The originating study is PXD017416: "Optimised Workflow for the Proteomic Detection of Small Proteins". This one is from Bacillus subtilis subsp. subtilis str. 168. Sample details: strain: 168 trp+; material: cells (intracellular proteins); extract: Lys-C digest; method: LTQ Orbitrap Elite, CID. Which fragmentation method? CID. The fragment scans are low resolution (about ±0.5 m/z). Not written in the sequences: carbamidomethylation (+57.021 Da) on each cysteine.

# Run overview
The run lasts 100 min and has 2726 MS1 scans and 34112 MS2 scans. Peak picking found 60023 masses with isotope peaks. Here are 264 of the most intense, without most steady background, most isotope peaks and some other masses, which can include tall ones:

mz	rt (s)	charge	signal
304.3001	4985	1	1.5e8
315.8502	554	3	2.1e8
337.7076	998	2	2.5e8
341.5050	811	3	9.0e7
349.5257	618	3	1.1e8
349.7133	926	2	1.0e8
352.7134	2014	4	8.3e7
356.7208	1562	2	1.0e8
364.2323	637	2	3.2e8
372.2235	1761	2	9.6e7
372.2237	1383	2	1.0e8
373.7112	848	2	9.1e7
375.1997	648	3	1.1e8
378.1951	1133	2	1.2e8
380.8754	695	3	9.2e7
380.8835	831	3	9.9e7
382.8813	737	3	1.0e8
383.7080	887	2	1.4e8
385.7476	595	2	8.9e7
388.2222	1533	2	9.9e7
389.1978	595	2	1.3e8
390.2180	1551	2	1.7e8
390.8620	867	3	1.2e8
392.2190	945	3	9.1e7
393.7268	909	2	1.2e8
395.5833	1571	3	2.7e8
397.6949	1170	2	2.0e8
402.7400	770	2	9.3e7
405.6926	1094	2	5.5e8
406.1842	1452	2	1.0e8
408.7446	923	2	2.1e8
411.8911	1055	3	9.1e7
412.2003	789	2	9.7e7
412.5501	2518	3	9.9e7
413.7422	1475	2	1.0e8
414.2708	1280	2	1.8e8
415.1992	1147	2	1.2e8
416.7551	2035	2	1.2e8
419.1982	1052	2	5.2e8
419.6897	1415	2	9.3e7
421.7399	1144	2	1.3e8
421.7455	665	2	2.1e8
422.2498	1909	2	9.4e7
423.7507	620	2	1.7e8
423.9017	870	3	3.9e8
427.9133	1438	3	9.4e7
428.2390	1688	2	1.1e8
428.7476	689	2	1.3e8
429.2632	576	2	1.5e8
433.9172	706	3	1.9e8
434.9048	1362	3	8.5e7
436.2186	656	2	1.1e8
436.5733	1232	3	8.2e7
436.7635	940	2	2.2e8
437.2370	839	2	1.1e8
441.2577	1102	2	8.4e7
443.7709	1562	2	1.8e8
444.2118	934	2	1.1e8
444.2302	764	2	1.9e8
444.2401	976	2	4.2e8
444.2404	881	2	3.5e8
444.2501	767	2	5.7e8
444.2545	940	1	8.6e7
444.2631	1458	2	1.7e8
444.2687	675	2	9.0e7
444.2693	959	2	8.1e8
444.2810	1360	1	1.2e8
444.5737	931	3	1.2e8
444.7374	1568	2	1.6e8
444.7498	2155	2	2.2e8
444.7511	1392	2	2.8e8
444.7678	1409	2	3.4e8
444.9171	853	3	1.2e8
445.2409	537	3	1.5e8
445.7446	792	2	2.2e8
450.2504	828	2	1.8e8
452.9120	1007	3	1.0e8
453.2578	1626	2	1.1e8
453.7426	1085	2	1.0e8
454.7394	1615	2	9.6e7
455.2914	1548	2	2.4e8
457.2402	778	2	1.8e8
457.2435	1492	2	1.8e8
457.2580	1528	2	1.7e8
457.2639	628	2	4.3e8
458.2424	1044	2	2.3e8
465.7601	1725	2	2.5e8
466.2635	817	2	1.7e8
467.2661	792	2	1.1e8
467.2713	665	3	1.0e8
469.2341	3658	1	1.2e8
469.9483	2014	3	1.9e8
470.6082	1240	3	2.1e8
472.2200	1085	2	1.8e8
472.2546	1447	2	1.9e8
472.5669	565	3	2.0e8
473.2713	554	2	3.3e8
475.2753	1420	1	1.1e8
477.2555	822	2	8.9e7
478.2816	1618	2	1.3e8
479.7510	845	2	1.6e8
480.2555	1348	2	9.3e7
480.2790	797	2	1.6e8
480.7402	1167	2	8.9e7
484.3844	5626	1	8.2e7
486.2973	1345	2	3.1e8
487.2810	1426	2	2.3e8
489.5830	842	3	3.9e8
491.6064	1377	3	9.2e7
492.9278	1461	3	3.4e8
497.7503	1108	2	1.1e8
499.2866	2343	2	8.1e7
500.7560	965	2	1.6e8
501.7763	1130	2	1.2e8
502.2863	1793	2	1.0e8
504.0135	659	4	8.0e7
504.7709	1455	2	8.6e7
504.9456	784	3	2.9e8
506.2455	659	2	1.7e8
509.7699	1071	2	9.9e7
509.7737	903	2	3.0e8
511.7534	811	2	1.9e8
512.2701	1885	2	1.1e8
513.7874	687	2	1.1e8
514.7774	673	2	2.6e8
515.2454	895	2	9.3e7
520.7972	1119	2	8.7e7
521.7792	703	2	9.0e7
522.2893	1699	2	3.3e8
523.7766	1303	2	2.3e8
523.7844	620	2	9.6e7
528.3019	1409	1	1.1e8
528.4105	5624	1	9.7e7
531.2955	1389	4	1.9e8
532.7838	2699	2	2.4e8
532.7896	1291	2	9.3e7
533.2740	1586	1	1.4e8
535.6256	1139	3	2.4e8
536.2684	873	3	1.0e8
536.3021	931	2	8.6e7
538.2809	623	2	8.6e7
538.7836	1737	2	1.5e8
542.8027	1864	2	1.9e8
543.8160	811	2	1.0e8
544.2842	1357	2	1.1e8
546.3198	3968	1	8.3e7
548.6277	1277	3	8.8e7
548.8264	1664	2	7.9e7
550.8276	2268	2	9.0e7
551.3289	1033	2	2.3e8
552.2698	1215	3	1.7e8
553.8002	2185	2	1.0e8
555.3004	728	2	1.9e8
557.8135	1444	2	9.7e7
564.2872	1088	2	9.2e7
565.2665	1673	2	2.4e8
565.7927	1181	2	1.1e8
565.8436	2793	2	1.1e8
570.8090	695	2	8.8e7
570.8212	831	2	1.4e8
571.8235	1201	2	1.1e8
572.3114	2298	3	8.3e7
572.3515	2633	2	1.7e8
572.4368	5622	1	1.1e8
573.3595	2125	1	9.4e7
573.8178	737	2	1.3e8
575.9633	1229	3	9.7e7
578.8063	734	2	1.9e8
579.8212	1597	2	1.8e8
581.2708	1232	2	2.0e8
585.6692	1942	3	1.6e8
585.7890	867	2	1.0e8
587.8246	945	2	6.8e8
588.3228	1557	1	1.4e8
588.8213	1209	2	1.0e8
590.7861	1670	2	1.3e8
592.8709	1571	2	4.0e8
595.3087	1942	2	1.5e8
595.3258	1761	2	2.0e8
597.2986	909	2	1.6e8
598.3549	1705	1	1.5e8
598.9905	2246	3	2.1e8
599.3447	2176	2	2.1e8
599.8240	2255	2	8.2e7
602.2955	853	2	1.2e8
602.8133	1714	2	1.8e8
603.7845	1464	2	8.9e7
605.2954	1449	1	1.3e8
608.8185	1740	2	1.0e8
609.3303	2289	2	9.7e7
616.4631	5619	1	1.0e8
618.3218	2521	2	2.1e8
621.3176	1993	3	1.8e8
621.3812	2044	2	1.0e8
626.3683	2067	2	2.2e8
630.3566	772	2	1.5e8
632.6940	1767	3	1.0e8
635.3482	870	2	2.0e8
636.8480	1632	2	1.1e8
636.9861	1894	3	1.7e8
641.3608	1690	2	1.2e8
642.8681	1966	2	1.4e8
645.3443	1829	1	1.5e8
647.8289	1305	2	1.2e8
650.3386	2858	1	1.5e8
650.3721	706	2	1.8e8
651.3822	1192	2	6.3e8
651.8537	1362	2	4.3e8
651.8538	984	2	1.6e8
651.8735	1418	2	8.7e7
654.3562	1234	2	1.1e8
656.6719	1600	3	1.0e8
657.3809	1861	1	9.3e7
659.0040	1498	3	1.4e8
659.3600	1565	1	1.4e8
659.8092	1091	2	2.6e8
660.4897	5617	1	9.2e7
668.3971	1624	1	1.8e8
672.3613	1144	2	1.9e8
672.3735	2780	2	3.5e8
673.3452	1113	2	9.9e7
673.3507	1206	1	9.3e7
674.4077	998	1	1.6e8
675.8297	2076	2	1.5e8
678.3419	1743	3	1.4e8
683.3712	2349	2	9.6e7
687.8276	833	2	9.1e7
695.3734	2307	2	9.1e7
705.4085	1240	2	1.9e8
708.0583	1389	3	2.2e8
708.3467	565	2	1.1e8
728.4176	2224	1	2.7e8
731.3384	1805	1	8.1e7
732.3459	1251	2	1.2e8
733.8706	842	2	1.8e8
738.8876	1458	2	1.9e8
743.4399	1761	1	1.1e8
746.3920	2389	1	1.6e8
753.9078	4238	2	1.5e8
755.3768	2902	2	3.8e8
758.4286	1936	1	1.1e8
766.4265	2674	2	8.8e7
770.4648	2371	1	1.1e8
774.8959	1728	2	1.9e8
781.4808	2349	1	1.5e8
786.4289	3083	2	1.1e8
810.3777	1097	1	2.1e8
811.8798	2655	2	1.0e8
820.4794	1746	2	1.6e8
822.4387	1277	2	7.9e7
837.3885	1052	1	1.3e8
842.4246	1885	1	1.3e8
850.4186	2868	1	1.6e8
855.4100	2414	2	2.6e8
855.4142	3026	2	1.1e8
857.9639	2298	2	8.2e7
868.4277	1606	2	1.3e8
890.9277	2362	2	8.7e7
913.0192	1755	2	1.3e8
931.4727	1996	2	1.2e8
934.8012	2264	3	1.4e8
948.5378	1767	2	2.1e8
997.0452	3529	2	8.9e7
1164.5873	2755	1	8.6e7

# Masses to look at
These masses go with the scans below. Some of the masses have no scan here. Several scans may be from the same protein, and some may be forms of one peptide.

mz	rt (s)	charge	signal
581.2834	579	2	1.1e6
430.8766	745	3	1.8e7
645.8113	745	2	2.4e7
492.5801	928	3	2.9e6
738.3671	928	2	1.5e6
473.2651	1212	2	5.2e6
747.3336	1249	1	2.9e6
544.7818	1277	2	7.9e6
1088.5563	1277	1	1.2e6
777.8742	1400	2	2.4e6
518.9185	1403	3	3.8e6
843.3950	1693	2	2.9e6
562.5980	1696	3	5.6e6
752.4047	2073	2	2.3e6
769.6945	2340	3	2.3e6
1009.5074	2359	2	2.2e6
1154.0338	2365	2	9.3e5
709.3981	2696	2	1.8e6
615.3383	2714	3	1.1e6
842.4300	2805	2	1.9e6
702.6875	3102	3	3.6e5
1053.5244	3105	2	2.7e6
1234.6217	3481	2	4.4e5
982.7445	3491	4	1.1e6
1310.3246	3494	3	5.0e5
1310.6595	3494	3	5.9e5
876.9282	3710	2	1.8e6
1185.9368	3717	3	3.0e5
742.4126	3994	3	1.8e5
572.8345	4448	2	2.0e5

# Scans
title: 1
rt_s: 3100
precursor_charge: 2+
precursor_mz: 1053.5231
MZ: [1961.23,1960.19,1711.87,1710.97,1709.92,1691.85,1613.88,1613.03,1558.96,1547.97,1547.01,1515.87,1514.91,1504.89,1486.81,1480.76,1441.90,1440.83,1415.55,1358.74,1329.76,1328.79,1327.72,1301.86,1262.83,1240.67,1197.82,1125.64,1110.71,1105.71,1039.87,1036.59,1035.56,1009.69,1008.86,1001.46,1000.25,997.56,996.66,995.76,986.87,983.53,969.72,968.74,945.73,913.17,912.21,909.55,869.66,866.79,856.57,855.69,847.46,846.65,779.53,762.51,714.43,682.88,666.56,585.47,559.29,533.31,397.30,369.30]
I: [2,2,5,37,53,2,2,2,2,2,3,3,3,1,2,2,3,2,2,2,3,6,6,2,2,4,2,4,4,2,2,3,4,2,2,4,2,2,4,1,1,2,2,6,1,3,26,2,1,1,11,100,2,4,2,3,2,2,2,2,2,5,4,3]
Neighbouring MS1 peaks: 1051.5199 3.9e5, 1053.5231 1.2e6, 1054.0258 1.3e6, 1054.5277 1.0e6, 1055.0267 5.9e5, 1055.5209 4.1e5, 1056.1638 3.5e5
Ranking:
- AVLIPGDLSDESFCQDLVK: 0.99
Source protein: Uncharacterized oxidoreductase YhxD (yhxD, P40398)
Identified fragments: a(4) at 369.30; b(4) at 397.30; b(7) at 666.56; y(6) at 762.51; y(15)-H2O^2+ at 846.65; y(15)^2+ at 855.69; y(7) at 909.55; y(16)^2+ at 912.21; y(17)^2+ at 968.74; y(8) at 996.66; y(8) isotope at 997.56; b(11) at 1110.71; y(9) at 1125.64; b(12) at 1197.82; y(10) at 1240.67; y(11) at 1327.72; y(12) at 1440.83; b(14)-H2O at 1486.81; b(14) at 1504.89; y(15)-H2O at 1691.85; y(15) at 1709.92; y(15) isotope at 1710.97

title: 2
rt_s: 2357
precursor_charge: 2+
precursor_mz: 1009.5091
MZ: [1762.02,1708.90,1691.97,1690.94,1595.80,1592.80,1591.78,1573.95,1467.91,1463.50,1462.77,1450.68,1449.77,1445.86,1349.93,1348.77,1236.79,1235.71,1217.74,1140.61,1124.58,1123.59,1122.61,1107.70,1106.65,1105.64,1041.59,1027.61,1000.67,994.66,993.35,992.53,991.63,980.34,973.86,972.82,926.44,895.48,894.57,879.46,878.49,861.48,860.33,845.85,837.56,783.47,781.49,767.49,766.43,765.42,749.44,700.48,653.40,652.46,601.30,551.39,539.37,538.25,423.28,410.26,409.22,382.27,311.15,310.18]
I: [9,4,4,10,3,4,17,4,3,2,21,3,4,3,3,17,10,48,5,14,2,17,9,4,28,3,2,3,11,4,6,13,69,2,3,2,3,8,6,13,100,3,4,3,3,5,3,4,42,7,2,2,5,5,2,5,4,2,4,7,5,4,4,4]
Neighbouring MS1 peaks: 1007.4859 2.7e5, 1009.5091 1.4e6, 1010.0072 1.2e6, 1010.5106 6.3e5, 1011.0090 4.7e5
Ranking:
- QQAVENIEDLPTEQIYK: 0.99
Source protein: Uncharacterized oxidoreductase YhxD (yhxD, P40398)
Identified fragments: b(4)-H2O at 409.22; b(4)-NH3 at 410.26; y(3) at 423.28; b(5)-H2O at 538.25; b(5)-NH3 at 539.37; y(4) at 551.39; b(6)-H2O at 652.46; b(7)-H2O at 765.42; b(7)-NH3 at 766.43; b(7)-NH3 isotope at 767.49; y(6) at 781.49; b(7) at 783.47; y(7) at 878.49; y(7) isotope at 879.46; b(8)-H2O at 894.57; b(8)-NH3 at 895.48; y(8) at 991.63; y(8) isotope at 992.53; prec-H2O^2+ at 1000.67; b(9) at 1027.61; y(9) at 1106.65; y(9) isotope at 1107.70; b(10)-H2O at 1122.61; b(10)-NH3 at 1123.59; b(10)-NH3 isotope at 1124.58; b(10) at 1140.61; y(10)-H2O at 1217.74; y(10) at 1235.71; y(10) isotope at 1236.79; y(11) at 1348.77; y(11) isotope at 1349.93; y(12)-NH3 at 1445.86; b(13)-H2O at 1449.77; y(12) at 1462.77; b(13) at 1467.91; y(13)-H2O at 1573.95; y(13) at 1591.78; y(13) isotope at 1592.80; b(14) at 1595.80; y(14) at 1690.94; b(15) at 1708.90; y(15) at 1762.02

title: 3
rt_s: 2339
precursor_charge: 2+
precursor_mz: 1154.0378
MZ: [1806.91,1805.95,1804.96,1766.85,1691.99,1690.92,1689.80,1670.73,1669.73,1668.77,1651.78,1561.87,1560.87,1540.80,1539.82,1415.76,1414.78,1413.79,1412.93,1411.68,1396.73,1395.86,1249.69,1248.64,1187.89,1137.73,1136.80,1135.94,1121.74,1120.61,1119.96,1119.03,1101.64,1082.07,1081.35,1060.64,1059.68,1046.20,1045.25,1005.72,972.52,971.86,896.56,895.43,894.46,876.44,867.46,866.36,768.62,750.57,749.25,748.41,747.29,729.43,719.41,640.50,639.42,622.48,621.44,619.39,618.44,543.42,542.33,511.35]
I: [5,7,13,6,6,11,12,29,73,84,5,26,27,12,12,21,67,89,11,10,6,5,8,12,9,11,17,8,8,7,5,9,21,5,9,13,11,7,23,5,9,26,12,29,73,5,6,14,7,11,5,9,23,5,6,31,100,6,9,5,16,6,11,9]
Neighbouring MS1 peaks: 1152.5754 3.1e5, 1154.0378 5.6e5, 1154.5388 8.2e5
Ranking:
- AFFHDEFPEQYQEPPGLQK: 0.99
Source protein: Uncharacterized oxidoreductase YhxD (yhxD, P40398)
Identified fragments: y(5) at 542.33; b(5) at 618.44; b(5) isotope at 619.39; y(6)-H2O at 621.44; y(6) at 639.42; y(6) isotope at 640.50; a(6) at 719.41; b(6)-H2O at 729.43; b(6) at 747.29; b(6) isotope at 748.41; y(7)-H2O at 750.57; y(7) at 768.62; a(7) at 866.36; b(7)-H2O at 876.44; b(7) at 894.46; b(7) isotope at 895.43; y(8) at 896.56; y(16)^2+ at 971.86; y(17)^2+ at 1045.25; y(9) at 1059.68; b(18)^2+ at 1081.35; b(9) at 1120.61; b(10) at 1248.64; b(10) isotope at 1249.69; y(12)-H2O at 1395.86; y(12)-NH3 at 1396.73; b(11) at 1411.68; y(12) at 1413.79; y(12) isotope at 1414.78; b(12) at 1539.82; b(12) isotope at 1540.80; y(13) at 1560.87; y(13) isotope at 1561.87; b(13)-NH3 at 1651.78; b(13) at 1668.77; b(13) isotope at 1669.73; y(14) at 1689.80; y(14) isotope at 1690.92; y(15) at 1804.96; y(15) isotope at 1805.95

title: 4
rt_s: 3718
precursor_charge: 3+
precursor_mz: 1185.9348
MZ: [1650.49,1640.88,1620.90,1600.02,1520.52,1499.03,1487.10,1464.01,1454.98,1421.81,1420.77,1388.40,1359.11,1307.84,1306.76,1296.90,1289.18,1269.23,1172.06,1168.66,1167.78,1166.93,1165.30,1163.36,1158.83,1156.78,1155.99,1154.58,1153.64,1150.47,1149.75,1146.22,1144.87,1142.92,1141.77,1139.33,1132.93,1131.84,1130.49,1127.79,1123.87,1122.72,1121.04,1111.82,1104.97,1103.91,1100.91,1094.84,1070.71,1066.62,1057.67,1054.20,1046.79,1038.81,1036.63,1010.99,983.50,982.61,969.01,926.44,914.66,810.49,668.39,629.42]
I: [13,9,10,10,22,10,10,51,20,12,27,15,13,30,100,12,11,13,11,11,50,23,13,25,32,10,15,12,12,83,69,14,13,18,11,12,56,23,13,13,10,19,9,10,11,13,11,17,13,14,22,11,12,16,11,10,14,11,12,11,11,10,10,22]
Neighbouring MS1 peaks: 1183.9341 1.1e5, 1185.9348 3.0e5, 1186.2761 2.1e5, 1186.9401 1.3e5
Ranking:
- AALPYLPEGASIITTTSVEGYNPSPMLLDYAATK via the M+1 peak: 0.65
- AALPYLPEGASIITTTSVEGYN[Deamidated]PSPMLLDYAATK: 0.25
The 1 Da shift has two readings: isotope or deamidation.
Source protein: Uncharacterized oxidoreductase YhxD (yhxD, P40398)
Identified fragments (best match): b(6) at 629.42; y(6) at 668.39; b(10) at 983.50; b(11) or y(20)-H2O^2+ at 1070.71; y(10) at 1122.72; y(10) isotope at 1123.87; b(13) at 1296.90; y(12) at 1306.76; y(12) isotope at 1307.84; y(13) at 1420.77; y(13) isotope at 1421.81; y(28)^2+ at 1464.01; y(29)^2+ at 1520.52; b(16) at 1600.02; y(15) at 1640.88; y(31)^2+ at 1650.49

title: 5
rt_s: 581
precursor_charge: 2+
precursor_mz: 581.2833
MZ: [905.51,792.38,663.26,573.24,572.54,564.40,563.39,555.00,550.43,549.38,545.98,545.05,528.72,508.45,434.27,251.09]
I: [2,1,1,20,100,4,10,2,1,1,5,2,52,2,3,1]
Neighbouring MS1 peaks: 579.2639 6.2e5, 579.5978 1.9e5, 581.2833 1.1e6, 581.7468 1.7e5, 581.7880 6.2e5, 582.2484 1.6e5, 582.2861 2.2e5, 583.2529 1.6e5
Ranking:
- QQIENDRMK: 0.90
Source protein: Global transcriptional regulator CodY (codY, P39779)
Identified fragments: y(3) at 434.27; prec-H2O^2+ at 572.54; prec-NH3^2+ at 573.24; y(7) at 905.51

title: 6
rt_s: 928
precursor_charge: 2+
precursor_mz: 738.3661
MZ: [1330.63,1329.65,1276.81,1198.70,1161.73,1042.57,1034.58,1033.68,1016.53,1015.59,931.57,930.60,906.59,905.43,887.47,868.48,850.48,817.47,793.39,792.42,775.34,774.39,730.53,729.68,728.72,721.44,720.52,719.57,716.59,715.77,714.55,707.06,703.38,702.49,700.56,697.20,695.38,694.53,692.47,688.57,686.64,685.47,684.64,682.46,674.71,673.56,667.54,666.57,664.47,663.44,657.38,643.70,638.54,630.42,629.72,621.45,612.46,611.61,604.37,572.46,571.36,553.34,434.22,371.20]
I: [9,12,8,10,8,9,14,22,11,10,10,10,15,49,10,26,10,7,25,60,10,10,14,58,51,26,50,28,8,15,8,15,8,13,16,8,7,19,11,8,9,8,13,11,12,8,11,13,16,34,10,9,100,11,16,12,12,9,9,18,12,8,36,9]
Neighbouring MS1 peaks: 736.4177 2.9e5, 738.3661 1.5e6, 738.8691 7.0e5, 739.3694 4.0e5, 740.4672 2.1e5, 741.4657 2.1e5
Ranking:
- SINQQIENDRMK: 0.99
Source protein: Global transcriptional regulator CodY (codY, P39779)
Identified fragments: y(3) at 434.22; b(5)-H2O at 553.34; b(5) at 571.36; y(10)^2+ at 638.54; y(5) at 663.44; y(5) isotope at 664.47; b(6)-H2O at 666.57; b(6) at 684.64; prec-H2O^2+ at 729.68; y(6)-H2O at 774.39; y(6) at 792.42; y(6) isotope at 793.39; y(7)-H2O at 887.47; y(7) at 905.43; y(7) isotope at 906.59; y(8)-H2O at 1015.59; y(8)-NH3 at 1016.53; y(8) at 1033.68; y(8) isotope at 1034.58; b(9) at 1042.57; y(9) at 1161.73; b(10) at 1198.70; b(11) at 1329.65; b(11) isotope at 1330.63

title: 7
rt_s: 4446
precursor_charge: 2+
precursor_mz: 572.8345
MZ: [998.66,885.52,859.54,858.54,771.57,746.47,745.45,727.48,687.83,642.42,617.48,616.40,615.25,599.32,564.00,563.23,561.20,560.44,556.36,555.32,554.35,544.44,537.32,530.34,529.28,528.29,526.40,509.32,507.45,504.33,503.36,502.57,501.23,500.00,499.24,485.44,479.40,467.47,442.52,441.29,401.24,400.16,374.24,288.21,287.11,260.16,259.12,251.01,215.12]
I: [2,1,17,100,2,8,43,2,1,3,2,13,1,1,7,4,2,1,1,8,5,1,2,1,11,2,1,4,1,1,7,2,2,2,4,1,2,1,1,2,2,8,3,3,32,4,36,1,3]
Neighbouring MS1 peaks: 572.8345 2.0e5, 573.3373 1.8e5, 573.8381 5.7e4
Ranking:
- [Delta:H(2)C(2)]-FLIELENLK: 0.75
Source protein: Global transcriptional regulator CodY (codY, P39779), if the peptide is right
Identified fragments: a(2) at 259.12; b(2) at 287.11; y(3) at 374.24; b(3) at 400.16; b(3) isotope at 401.24; y(4) at 503.36; y(4) isotope at 504.33; b(4) at 529.28; b(4) isotope at 530.34; prec-H2O^2+ at 564.00; y(5) at 616.40; y(5) isotope at 617.48; b(5) at 642.42; y(6)-H2O at 727.48; y(6) at 745.45; y(6) isotope at 746.47; b(6) at 771.57; y(7) at 858.54; y(7) isotope at 859.54; b(7) at 885.52

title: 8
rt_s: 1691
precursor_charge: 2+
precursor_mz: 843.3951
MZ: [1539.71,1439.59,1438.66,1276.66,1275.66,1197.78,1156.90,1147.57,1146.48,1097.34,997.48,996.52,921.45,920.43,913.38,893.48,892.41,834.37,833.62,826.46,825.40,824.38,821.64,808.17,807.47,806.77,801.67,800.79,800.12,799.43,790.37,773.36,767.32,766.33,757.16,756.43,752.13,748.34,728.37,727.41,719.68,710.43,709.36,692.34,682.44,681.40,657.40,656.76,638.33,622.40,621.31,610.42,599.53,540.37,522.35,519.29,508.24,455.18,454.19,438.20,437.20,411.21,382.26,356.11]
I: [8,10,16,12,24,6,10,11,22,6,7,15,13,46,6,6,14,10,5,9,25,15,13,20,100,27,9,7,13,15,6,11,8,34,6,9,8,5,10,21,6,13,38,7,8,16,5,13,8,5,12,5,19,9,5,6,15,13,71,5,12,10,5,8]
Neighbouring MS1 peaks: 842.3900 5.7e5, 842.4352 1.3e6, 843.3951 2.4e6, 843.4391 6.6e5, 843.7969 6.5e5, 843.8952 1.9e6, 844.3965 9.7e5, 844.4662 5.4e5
Ranking:
- MLEDRQFPEEYTK: 0.99
Source protein: Global transcriptional regulator CodY (codY, P39779)
Identified fragments: b(3)-H2O at 356.11; y(3) at 411.21; y(4)-H2O at 522.35; y(4) at 540.37; y(9)^2+ at 599.53; b(10)^2+ at 638.33; y(10)^2+ at 656.76; y(6)-H2O at 748.34; b(6)-NH3 at 756.43; y(6) at 766.33; y(6) isotope at 767.32; b(6) at 773.36; prec-H2O^2+ at 834.37; a(7) at 892.41; y(7) at 913.38; b(7) at 920.43; b(7) isotope at 921.45; b(9) at 1146.48; b(9) isotope at 1147.57; b(10) at 1275.66; b(10) isotope at 1276.66; b(11) at 1438.66; b(11) isotope at 1439.59; b(12) at 1539.71

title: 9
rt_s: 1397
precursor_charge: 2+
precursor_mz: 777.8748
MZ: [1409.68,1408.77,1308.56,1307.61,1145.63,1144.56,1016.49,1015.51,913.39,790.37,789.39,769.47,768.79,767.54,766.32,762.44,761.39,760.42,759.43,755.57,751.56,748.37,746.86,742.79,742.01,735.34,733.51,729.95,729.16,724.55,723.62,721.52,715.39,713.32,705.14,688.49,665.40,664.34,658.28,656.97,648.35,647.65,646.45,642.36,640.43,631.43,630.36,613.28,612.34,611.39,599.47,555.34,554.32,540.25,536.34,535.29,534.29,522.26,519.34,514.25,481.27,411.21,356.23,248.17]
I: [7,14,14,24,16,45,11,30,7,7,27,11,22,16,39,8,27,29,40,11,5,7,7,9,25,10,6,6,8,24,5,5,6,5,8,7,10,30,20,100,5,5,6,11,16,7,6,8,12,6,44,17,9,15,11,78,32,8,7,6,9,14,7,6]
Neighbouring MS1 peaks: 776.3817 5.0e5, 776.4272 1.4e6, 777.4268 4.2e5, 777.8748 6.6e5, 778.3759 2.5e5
Relative to scan 8, the neutral mass is about 131.04 Da lighter. The peaks in common include scan 8's y(3), y(4), y(6), y(7), y(9)^2+ and y(10)^2+. Shifted by that mass: scan 8's b(6) to 642.36 (b(5) here), b(7) to 789.39 (b(6) here), b(9) to 1015.51 (b(8) here), b(10) to 1144.56 (b(9) here), b(11) to 1307.61 (b(10) here).
Ranking:
- LEDRQFPEEYTK: 0.99
Source protein: Global transcriptional regulator CodY (codY, P39779)
Identified fragments: y(2) at 248.17; y(3) at 411.21; b(4) at 514.25; y(4)-H2O at 522.26; y(4) at 540.25; y(9)^2+ at 599.47; b(5) at 642.36; y(10)^2+ at 656.97; y(11)^2+ at 721.52; y(6)-H2O at 748.37; y(6) at 766.32; prec-H2O^2+ at 768.79; b(6) at 789.39; b(6) isotope at 790.37; y(7) at 913.39; b(8) at 1015.51; b(8) isotope at 1016.49; b(9) at 1144.56; b(9) isotope at 1145.63; b(10) at 1307.61; b(10) isotope at 1308.56; b(11) at 1408.77; b(11) isotope at 1409.68

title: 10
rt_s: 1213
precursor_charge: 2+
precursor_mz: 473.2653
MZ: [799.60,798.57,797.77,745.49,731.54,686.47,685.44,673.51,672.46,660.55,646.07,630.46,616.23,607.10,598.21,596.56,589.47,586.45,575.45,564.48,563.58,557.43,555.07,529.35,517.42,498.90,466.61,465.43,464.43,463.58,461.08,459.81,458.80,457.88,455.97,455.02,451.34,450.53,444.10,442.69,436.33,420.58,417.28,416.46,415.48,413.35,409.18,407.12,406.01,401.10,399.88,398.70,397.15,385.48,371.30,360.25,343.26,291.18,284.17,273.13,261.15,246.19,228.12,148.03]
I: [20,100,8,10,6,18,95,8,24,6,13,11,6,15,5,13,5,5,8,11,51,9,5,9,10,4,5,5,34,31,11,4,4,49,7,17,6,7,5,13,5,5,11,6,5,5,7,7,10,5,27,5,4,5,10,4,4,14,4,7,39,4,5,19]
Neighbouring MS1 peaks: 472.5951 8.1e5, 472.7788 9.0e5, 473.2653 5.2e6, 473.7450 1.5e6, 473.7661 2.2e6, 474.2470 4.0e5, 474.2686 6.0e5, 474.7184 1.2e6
Ranking:
- KLESAGVIE: 0.99
Source protein: Global transcriptional regulator CodY (codY, P39779)
Identified fragments: y(1) at 148.03; y(2) at 261.15; y(3) at 360.25; b(3) at 371.30; b(8)^2+ at 399.88; y(4) at 417.28; prec-H2O^2+ at 464.43; b(5) at 529.35; y(6) at 575.45; b(6) at 586.45; b(7) at 685.44; b(7) isotope at 686.47; b(8) at 798.57; b(8) isotope at 799.60

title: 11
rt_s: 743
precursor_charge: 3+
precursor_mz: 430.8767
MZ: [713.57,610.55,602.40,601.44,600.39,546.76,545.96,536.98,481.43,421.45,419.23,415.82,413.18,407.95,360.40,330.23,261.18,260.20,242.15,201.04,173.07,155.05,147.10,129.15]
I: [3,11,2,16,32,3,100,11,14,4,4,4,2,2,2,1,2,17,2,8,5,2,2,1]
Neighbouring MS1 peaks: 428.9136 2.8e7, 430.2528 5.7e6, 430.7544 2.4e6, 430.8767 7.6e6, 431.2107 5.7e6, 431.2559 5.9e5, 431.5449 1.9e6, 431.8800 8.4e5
Ranking:
- AEEIEEEARSK: 0.99
Source protein: Global transcriptional regulator CodY (codY, P39779)
Identified fragments: a(2) at 173.07; b(2) at 201.04; y(8)^2+ at 481.43; y(9)-H2O^2+ at 536.98; y(9)^2+ at 545.96; y(10)^2+ at 610.55

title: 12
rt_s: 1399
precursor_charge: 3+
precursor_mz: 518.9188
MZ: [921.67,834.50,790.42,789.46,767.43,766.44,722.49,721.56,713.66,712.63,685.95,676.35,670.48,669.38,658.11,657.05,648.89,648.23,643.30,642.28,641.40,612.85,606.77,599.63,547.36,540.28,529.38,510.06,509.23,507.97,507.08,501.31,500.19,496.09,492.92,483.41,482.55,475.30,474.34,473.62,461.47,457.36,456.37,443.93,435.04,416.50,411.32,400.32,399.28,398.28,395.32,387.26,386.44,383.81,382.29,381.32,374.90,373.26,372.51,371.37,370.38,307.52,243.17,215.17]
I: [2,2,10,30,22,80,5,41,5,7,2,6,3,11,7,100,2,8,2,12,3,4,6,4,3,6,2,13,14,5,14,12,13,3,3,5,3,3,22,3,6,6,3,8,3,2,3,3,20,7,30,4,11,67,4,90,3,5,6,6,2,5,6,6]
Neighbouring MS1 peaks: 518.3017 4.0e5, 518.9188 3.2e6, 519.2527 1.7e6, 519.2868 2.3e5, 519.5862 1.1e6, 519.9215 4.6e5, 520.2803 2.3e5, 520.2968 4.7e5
Same neutral mass as scan 9, at another charge and at about the same time. The peaks in common include that scan's b(5), b(6), y(3), y(4), y(6), y(10)^2+ and y(11)^2+.
Ranking:
- LEDRQFPEEYTK: 0.99
Source protein: Global transcriptional regulator CodY (codY, P39779)
Identified fragments: a(2) at 215.17; b(2) at 243.17; y(6)^2+ at 383.81; b(6)-H2O^2+ at 386.44; b(6)^2+ at 395.32; y(3) at 411.32; b(7)^2+ at 443.93; y(7)^2+ at 457.36; y(4) at 540.28; b(5) at 642.28; b(5) isotope at 643.30; y(10)^2+ at 657.05; y(5) at 669.38; y(5) isotope at 670.48; y(11)^2+ at 721.56; y(6) at 766.44; y(6) isotope at 767.43; b(6) at 789.46; b(6) isotope at 790.42

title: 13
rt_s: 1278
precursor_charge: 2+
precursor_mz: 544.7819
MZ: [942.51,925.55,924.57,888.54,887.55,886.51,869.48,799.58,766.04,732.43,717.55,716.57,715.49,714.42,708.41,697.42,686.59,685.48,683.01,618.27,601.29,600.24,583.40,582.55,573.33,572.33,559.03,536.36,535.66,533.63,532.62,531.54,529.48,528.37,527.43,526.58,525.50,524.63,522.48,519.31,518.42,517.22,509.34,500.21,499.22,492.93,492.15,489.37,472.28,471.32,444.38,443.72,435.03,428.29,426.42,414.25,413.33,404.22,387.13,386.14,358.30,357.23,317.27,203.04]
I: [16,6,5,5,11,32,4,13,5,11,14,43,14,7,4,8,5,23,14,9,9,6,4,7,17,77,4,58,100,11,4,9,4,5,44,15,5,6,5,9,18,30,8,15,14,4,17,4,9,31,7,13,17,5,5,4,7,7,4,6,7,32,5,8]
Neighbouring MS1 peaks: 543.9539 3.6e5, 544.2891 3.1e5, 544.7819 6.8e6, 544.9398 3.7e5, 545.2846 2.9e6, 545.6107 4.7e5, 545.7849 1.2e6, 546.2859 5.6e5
Ranking:
- SDSNLTNPIK: 0.99
Source protein: Uncharacterized oxidoreductase YhxD (yhxD, P40398)
Identified fragments: b(2) at 203.04; y(3) at 357.23; y(3) isotope at 358.30; b(4)-H2O at 386.14; b(4) at 404.22; y(8)^2+ at 443.72; y(4) at 471.32; y(4) isotope at 472.28; b(5)-H2O at 499.22; b(5)-NH3 at 500.21; b(5) at 517.22; prec-H2O^2+ at 535.66; y(5) at 572.33; y(5) isotope at 573.33; b(6)-H2O at 600.24; b(6)-NH3 at 601.29; b(6) at 618.27; y(6) at 685.48; y(6) isotope at 686.59; b(7)-H2O at 714.42; b(7) at 732.43; y(7) at 799.58; y(8)-NH3 at 869.48; y(8) at 886.51; y(8) isotope at 887.55; b(9)-H2O at 924.57; b(9)-NH3 at 925.55; b(9) at 942.51

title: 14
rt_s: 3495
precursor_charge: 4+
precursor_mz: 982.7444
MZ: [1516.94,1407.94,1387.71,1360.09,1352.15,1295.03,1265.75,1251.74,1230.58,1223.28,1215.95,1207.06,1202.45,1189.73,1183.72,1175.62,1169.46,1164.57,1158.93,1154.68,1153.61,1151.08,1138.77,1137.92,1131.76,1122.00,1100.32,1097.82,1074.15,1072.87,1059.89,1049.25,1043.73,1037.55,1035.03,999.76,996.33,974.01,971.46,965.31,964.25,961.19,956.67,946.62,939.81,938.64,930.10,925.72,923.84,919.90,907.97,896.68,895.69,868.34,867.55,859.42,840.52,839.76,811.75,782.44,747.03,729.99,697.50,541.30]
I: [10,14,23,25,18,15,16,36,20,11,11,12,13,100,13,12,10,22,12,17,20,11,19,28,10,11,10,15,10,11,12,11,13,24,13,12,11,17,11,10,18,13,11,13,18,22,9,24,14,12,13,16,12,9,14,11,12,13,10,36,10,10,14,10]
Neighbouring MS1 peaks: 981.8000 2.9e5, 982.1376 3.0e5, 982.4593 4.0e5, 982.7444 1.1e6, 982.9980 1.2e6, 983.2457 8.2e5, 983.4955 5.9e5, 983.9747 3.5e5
Ranking:
- ENASRYGFDIPEIWIEPGRSLVGDAGTTLYTVGSQK via the M+1 peak: 0.90
Source protein: Diaminopimelate decarboxylase (lysA, P23630)
Identified fragments: b(5)-NH3 at 541.30; b(13)^2+ at 747.03; y(7) at 782.44; b(15)^2+ at 896.68; b(16)^2+ at 961.19; b(10) at 1153.61; y(11) at 1154.68; b(33)^3+ at 1189.73; b(22)^2+ or y(24)-H2O^2+ at 1265.75; b(28)^2+ at 1516.94

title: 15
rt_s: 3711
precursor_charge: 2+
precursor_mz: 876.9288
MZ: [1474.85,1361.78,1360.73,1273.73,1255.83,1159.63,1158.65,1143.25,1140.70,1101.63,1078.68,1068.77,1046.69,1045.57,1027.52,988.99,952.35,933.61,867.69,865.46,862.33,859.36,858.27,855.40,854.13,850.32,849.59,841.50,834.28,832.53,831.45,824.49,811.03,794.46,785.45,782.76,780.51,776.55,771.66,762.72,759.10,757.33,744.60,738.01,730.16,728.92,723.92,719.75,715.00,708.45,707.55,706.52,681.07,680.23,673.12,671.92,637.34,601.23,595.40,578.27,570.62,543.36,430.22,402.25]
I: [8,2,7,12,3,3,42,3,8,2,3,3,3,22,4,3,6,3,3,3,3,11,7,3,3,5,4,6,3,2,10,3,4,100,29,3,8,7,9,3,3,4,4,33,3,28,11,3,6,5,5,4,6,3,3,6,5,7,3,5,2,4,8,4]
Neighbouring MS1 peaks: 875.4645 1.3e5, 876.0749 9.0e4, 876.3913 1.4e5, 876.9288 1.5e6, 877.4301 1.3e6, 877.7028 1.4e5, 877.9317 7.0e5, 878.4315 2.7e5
Ranking:
- EMAETLRDVIDSNIF: 0.99
Source protein: Global transcriptional regulator CodY (codY, P39779)
Identified fragments: y(5)-NH3 at 578.27; y(5) at 595.40; y(6) at 708.45; b(13)-H2O^2+ at 728.92; b(13)^2+ or y(13)-H2O^2+ at 738.01; b(14)-H2O^2+ at 785.45; b(14)^2+ at 794.46; b(7) at 831.45; b(7) isotope at 832.53; b(9)-H2O at 1027.52; b(9) at 1045.57; b(9) isotope at 1046.69; y(9) at 1078.68; b(10)-H2O at 1140.70; b(10) at 1158.65; b(10) isotope at 1159.63; b(11) at 1273.73; b(12) at 1360.73; b(12) isotope at 1361.78; b(13) or y(13)-H2O at 1474.85

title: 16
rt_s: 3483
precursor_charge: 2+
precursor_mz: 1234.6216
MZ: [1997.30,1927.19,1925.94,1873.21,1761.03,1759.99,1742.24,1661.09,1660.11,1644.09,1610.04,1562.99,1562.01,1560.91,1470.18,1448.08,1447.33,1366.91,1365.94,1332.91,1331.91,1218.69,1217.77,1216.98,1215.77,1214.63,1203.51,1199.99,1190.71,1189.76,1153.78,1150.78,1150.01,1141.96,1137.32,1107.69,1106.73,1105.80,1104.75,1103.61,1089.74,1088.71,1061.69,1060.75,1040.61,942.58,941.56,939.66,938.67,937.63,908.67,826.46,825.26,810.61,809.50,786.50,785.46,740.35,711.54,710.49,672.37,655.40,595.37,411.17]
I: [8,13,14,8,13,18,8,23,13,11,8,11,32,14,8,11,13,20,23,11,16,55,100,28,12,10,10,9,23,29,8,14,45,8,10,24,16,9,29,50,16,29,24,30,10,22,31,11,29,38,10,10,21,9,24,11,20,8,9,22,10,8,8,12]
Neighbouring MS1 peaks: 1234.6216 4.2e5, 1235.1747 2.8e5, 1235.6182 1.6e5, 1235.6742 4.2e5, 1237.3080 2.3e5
Ranking: none found

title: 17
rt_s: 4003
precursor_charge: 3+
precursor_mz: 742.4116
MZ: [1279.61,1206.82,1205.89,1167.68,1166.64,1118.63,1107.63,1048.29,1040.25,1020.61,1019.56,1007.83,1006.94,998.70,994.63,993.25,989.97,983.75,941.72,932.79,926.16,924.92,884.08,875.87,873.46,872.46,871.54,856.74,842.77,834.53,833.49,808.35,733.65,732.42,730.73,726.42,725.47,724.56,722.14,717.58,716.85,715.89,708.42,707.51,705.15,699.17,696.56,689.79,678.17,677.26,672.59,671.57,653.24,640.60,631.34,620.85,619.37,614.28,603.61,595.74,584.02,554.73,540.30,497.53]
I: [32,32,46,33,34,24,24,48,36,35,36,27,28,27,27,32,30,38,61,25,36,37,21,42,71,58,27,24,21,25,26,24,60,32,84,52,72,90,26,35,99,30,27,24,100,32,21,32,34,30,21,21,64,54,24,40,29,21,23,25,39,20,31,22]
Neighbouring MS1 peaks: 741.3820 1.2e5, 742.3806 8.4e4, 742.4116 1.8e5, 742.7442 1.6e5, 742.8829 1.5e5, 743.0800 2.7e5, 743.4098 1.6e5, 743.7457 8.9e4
Ranking:
- VIDLN[Deamidated]PDLIIVWTTQGADIK: 0.75
- VIDLNPDLIIVWTTQGADIK via the M+1 peak: 0.05
The 1 Da shift has two readings: isotope or deamidation.
Source protein: Iron(3+)-hydroxamate-binding protein FhuD (fhuD, P37580), if the peptide is right
Identified fragments (best match): b(10)^2+ at 554.73; y(6)-NH3 at 614.28; y(6) at 631.34; b(6) at 653.24; y(7) at 732.42; y(8) at 833.49; y(16)-H2O^2+ at 884.08; b(18)^2+ at 983.75; b(9) at 994.63; y(18)^2+ at 1006.94; y(9) at 1019.56; b(19)^2+ at 1040.25; b(10) at 1107.63; y(10) at 1118.63

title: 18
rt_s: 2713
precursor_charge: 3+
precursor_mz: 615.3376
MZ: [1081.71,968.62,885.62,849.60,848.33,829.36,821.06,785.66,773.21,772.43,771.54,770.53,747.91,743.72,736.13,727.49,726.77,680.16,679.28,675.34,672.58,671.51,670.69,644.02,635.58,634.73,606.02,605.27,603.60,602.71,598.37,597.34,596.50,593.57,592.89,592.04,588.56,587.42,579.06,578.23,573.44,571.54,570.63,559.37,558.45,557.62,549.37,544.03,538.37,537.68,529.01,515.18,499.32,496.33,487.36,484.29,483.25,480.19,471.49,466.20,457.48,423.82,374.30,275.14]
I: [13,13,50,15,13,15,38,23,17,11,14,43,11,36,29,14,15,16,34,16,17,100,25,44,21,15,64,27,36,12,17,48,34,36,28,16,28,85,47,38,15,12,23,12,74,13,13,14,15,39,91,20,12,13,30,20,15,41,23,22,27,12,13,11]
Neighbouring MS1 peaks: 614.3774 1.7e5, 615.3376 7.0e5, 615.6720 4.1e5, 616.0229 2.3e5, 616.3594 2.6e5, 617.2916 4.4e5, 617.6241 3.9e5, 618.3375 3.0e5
Ranking:
- QSHHELGGLDVLALVAGK: 0.99
Source protein: Uncharacterized oxidoreductase YhxD (yhxD, P40398)
Identified fragments: y(3) at 275.14; y(4) at 374.30; b(9)^2+ at 480.19; y(5) at 487.36; b(10)^2+ at 537.68; y(16)^3+ at 544.03; y(6) at 558.45; y(6) isotope at 559.37; b(11)^2+ at 587.42; b(12)^2+ at 644.02; y(7) at 671.51; y(7) isotope at 672.58; b(13)^2+ at 679.28; b(14)^2+ at 736.13; y(8) at 770.53; y(8) isotope at 771.54; b(15)^2+ at 785.66; b(16)^2+ at 821.06; b(8)-NH3 at 829.36; b(17)^2+ or y(17)-H2O^2+ at 849.60; y(9) at 885.62

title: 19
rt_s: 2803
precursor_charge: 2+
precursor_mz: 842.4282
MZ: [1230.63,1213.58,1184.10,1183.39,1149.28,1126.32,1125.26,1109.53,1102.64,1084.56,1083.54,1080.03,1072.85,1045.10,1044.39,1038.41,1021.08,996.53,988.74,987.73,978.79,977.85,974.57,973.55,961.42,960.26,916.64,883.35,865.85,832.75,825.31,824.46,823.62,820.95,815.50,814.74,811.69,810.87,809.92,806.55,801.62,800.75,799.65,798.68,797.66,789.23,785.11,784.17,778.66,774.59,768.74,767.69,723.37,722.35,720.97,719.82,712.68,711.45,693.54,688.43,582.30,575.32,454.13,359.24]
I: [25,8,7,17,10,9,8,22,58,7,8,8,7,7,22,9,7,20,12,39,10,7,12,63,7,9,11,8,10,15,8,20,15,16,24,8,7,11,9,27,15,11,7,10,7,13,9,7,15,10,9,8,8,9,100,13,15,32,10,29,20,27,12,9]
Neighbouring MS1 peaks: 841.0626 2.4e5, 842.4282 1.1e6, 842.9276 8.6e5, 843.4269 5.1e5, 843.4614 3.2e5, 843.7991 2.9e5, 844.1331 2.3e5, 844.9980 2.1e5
Ranking:
- AGDPLQEGDIITDAIR: 0.99
Source protein: Putative sensory transducer protein YfmS (yfmS, O06477)
Identified fragments: y(3) at 359.24; b(5) at 454.13; y(5) at 575.32; b(6) at 582.30; y(6) at 688.43; b(7) at 711.45; y(13)^2+ at 720.97; y(14)^2+ at 778.66; y(7) at 801.62; b(9) at 883.35; y(8) at 916.64; y(9) at 973.55; y(9) isotope at 974.57; b(10) at 996.53; y(10) at 1102.64; b(11) at 1109.53; y(11)-NH3 at 1213.58; y(11) at 1230.63

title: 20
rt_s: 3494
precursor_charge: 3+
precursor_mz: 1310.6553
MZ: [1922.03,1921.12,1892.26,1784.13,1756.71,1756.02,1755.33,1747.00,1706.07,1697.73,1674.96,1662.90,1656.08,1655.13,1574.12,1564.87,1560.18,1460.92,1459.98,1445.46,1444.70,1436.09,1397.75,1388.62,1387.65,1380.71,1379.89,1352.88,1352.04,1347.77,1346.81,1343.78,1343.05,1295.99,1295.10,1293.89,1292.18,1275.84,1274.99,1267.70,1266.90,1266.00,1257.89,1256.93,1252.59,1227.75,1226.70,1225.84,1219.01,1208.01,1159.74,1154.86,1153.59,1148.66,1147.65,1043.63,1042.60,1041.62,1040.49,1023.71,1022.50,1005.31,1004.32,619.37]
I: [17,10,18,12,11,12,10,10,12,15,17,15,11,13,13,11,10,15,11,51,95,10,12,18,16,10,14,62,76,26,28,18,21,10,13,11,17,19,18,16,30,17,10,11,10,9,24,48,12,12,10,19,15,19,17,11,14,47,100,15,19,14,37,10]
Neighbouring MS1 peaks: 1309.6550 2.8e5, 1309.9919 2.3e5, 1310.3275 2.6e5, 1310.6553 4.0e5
Ranking:
- EN[Deamidated]ASRYGFDIPEIWIEPGRSLVGDAGTTLYTVGSQK via the M+2 peak: 0.75
- ENASRYGFDIPEIWIEPGRSLVGDAGTTLYTVGSQK via the M+3 peak: 0.15
The 1 Da shift has two readings: isotope or deamidation.
Source protein: Diaminopimelate decarboxylase (lysA, P23630)
Identified fragments (best match): y(6) at 619.37; y(20)^2+ at 1004.32; y(11) at 1154.86; y(12) at 1225.84; y(12) isotope at 1226.70; y(24)^2+ at 1274.99; b(23)^2+ at 1295.10; b(24)^2+ at 1352.04; y(14) at 1397.75; y(27)^2+ at 1444.70; b(29)^2+ at 1574.12; b(14)-NH3 at 1662.90; b(31)^2+ at 1706.07; b(33)^2+ at 1784.13; b(16) at 1922.03

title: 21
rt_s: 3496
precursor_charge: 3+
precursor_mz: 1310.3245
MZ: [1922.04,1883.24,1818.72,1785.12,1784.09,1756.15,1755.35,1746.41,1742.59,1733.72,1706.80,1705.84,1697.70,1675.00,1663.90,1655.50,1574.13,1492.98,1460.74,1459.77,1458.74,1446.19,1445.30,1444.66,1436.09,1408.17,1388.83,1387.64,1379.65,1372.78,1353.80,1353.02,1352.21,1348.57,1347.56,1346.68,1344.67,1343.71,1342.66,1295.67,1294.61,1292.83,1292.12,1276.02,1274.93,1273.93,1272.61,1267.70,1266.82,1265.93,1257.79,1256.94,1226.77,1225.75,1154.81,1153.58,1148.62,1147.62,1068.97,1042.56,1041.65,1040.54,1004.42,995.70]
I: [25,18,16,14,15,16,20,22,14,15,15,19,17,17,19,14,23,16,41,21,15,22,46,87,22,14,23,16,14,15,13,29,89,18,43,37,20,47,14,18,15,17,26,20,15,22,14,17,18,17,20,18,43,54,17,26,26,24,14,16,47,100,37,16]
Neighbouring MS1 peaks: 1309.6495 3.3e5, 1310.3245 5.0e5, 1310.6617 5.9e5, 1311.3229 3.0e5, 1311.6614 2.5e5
Ranking:
- EN[Deamidated]ASRYGFDIPEIWIEPGRSLVGDAGTTLYTVGSQK via the M+1 peak: 0.85
- ENASRYGFDIPEIWIEPGRSLVGDAGTTLYTVGSQK via the M+2 peak: 0.05
The 1 Da shift has two readings: isotope or deamidation.
Source protein: Diaminopimelate decarboxylase (lysA, P23630)
Identified fragments (best match): y(20)^2+ at 1004.42; y(21)^2+ at 1068.97; y(12) at 1225.75; y(12) isotope at 1226.77; b(23)^2+ at 1294.61; b(24)^2+ at 1352.21; b(25)^2+ or y(26)^2+ at 1387.64; y(27)^2+ at 1444.66; b(29)^2+ at 1574.13; b(30)^2+ at 1655.50; b(31)^2+ at 1705.84; b(33)^2+ at 1784.09; b(34)-H2O^2+ at 1818.72; b(16) at 1922.04

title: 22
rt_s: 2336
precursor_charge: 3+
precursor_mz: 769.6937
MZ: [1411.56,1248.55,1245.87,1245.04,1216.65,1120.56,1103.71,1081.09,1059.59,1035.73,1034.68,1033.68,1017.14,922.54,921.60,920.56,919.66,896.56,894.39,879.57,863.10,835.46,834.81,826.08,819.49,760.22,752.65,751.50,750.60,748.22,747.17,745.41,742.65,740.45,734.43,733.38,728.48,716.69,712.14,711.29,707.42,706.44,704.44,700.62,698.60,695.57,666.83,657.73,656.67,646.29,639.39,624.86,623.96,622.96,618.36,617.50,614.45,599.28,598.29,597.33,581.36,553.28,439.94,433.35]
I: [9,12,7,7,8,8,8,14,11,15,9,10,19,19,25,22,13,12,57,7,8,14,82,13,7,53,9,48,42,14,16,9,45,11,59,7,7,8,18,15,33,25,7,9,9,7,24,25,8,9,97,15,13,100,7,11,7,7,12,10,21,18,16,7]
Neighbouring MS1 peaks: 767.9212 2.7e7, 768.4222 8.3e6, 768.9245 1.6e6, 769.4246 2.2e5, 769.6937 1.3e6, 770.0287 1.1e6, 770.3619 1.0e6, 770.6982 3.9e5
The same neutral mass as scan 3, at another charge and at about the same time. Recurring here: scan 3's b(7), b(9), b(10), b(11), b(18)^2+, y(6), y(8) and y(9).
Ranking:
- AFFHDEFPEQYQEPPGLQK: 0.99
Source protein: Uncharacterized oxidoreductase YhxD (yhxD, P40398)
Identified fragments: b(10)^2+ at 624.86; y(6) at 639.39; b(11)^2+ at 706.44; y(12)^2+ at 707.42; b(6) at 747.17; b(13)-H2O^2+ at 826.08; b(13)^2+ at 834.81; y(8)-NH3 at 879.57; b(7) at 894.39; y(8) at 896.56; b(17)^2+ at 1017.14; y(9) at 1059.59; b(18)^2+ at 1081.09; b(9) at 1120.56; b(10) at 1248.55; b(11) at 1411.56

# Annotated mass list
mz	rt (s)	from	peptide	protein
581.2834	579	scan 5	QQIENDRMK	codY
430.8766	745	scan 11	AEEIEEEARSK	codY
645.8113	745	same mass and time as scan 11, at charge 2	AEEIEEEARSK	codY
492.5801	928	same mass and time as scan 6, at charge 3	SINQQIENDRMK	codY
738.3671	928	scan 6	SINQQIENDRMK	codY
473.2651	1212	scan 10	KLESAGVIE	codY
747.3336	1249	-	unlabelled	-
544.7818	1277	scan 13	SDSNLTNPIK	yhxD
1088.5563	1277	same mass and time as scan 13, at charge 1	SDSNLTNPIK	yhxD
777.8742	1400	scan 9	LEDRQFPEEYTK	codY
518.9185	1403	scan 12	LEDRQFPEEYTK	codY
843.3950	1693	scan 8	MLEDRQFPEEYTK	codY
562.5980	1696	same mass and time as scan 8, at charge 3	MLEDRQFPEEYTK	codY
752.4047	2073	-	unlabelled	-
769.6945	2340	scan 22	AFFHDEFPEQYQEPPGLQK	yhxD
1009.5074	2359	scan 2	QQAVENIEDLPTEQIYK	yhxD
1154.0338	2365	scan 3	AFFHDEFPEQYQEPPGLQK	yhxD
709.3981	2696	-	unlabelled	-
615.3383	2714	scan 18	QSHHELGGLDVLALVAGK	yhxD
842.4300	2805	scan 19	AGDPLQEGDIITDAIR	yfmS
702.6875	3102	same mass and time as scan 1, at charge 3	AVLIPGDLSDESFCQDLVK	yhxD
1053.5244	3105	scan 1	AVLIPGDLSDESFCQDLVK	yhxD
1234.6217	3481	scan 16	unlabelled	-
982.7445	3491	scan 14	ENASRYGFDIPEIWIEPGRSLVGDAGTTLYTVGSQK via the M+1 peak	lysA
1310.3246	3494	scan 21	EN[Deamidated]ASRYGFDIPEIWIEPGRSLVGDAGTTLYTVGSQK via the M+1 peak	lysA
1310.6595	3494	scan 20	EN[Deamidated]ASRYGFDIPEIWIEPGRSLVGDAGTTLYTVGSQK via the M+2 peak (uncertain)	lysA
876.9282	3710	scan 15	EMAETLRDVIDSNIF	codY
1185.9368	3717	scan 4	AALPYLPEGASIITTTSVEGYNPSPMLLDYAATK via the M+1 peak (uncertain)	yhxD
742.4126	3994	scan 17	VIDLN[Deamidated]PDLIIVWTTQGADIK (uncertain)	fhuD, if the peptide is right
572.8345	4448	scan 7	[Delta:H(2)C(2)]-FLIELENLK (uncertain)	codY, if the peptide is right

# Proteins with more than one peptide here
- Scans 1, 2, 3, 4, 13, 18 and 22: 6 peptides of Uncharacterized oxidoreductase YhxD (yhxD, P40398). These scans cover residues 2-30, 104-157 and 172-205 of its 299 residues.
- Scans 5, 6, 8, 9, 10, 11, 12 and 15: 7 peptides of Global transcriptional regulator CodY (codY, P39779). These scans cover residues 26-40, 52-63, 65-77, 159-169 and 223-231 of its 259 residues. Scan 7 may belong here too.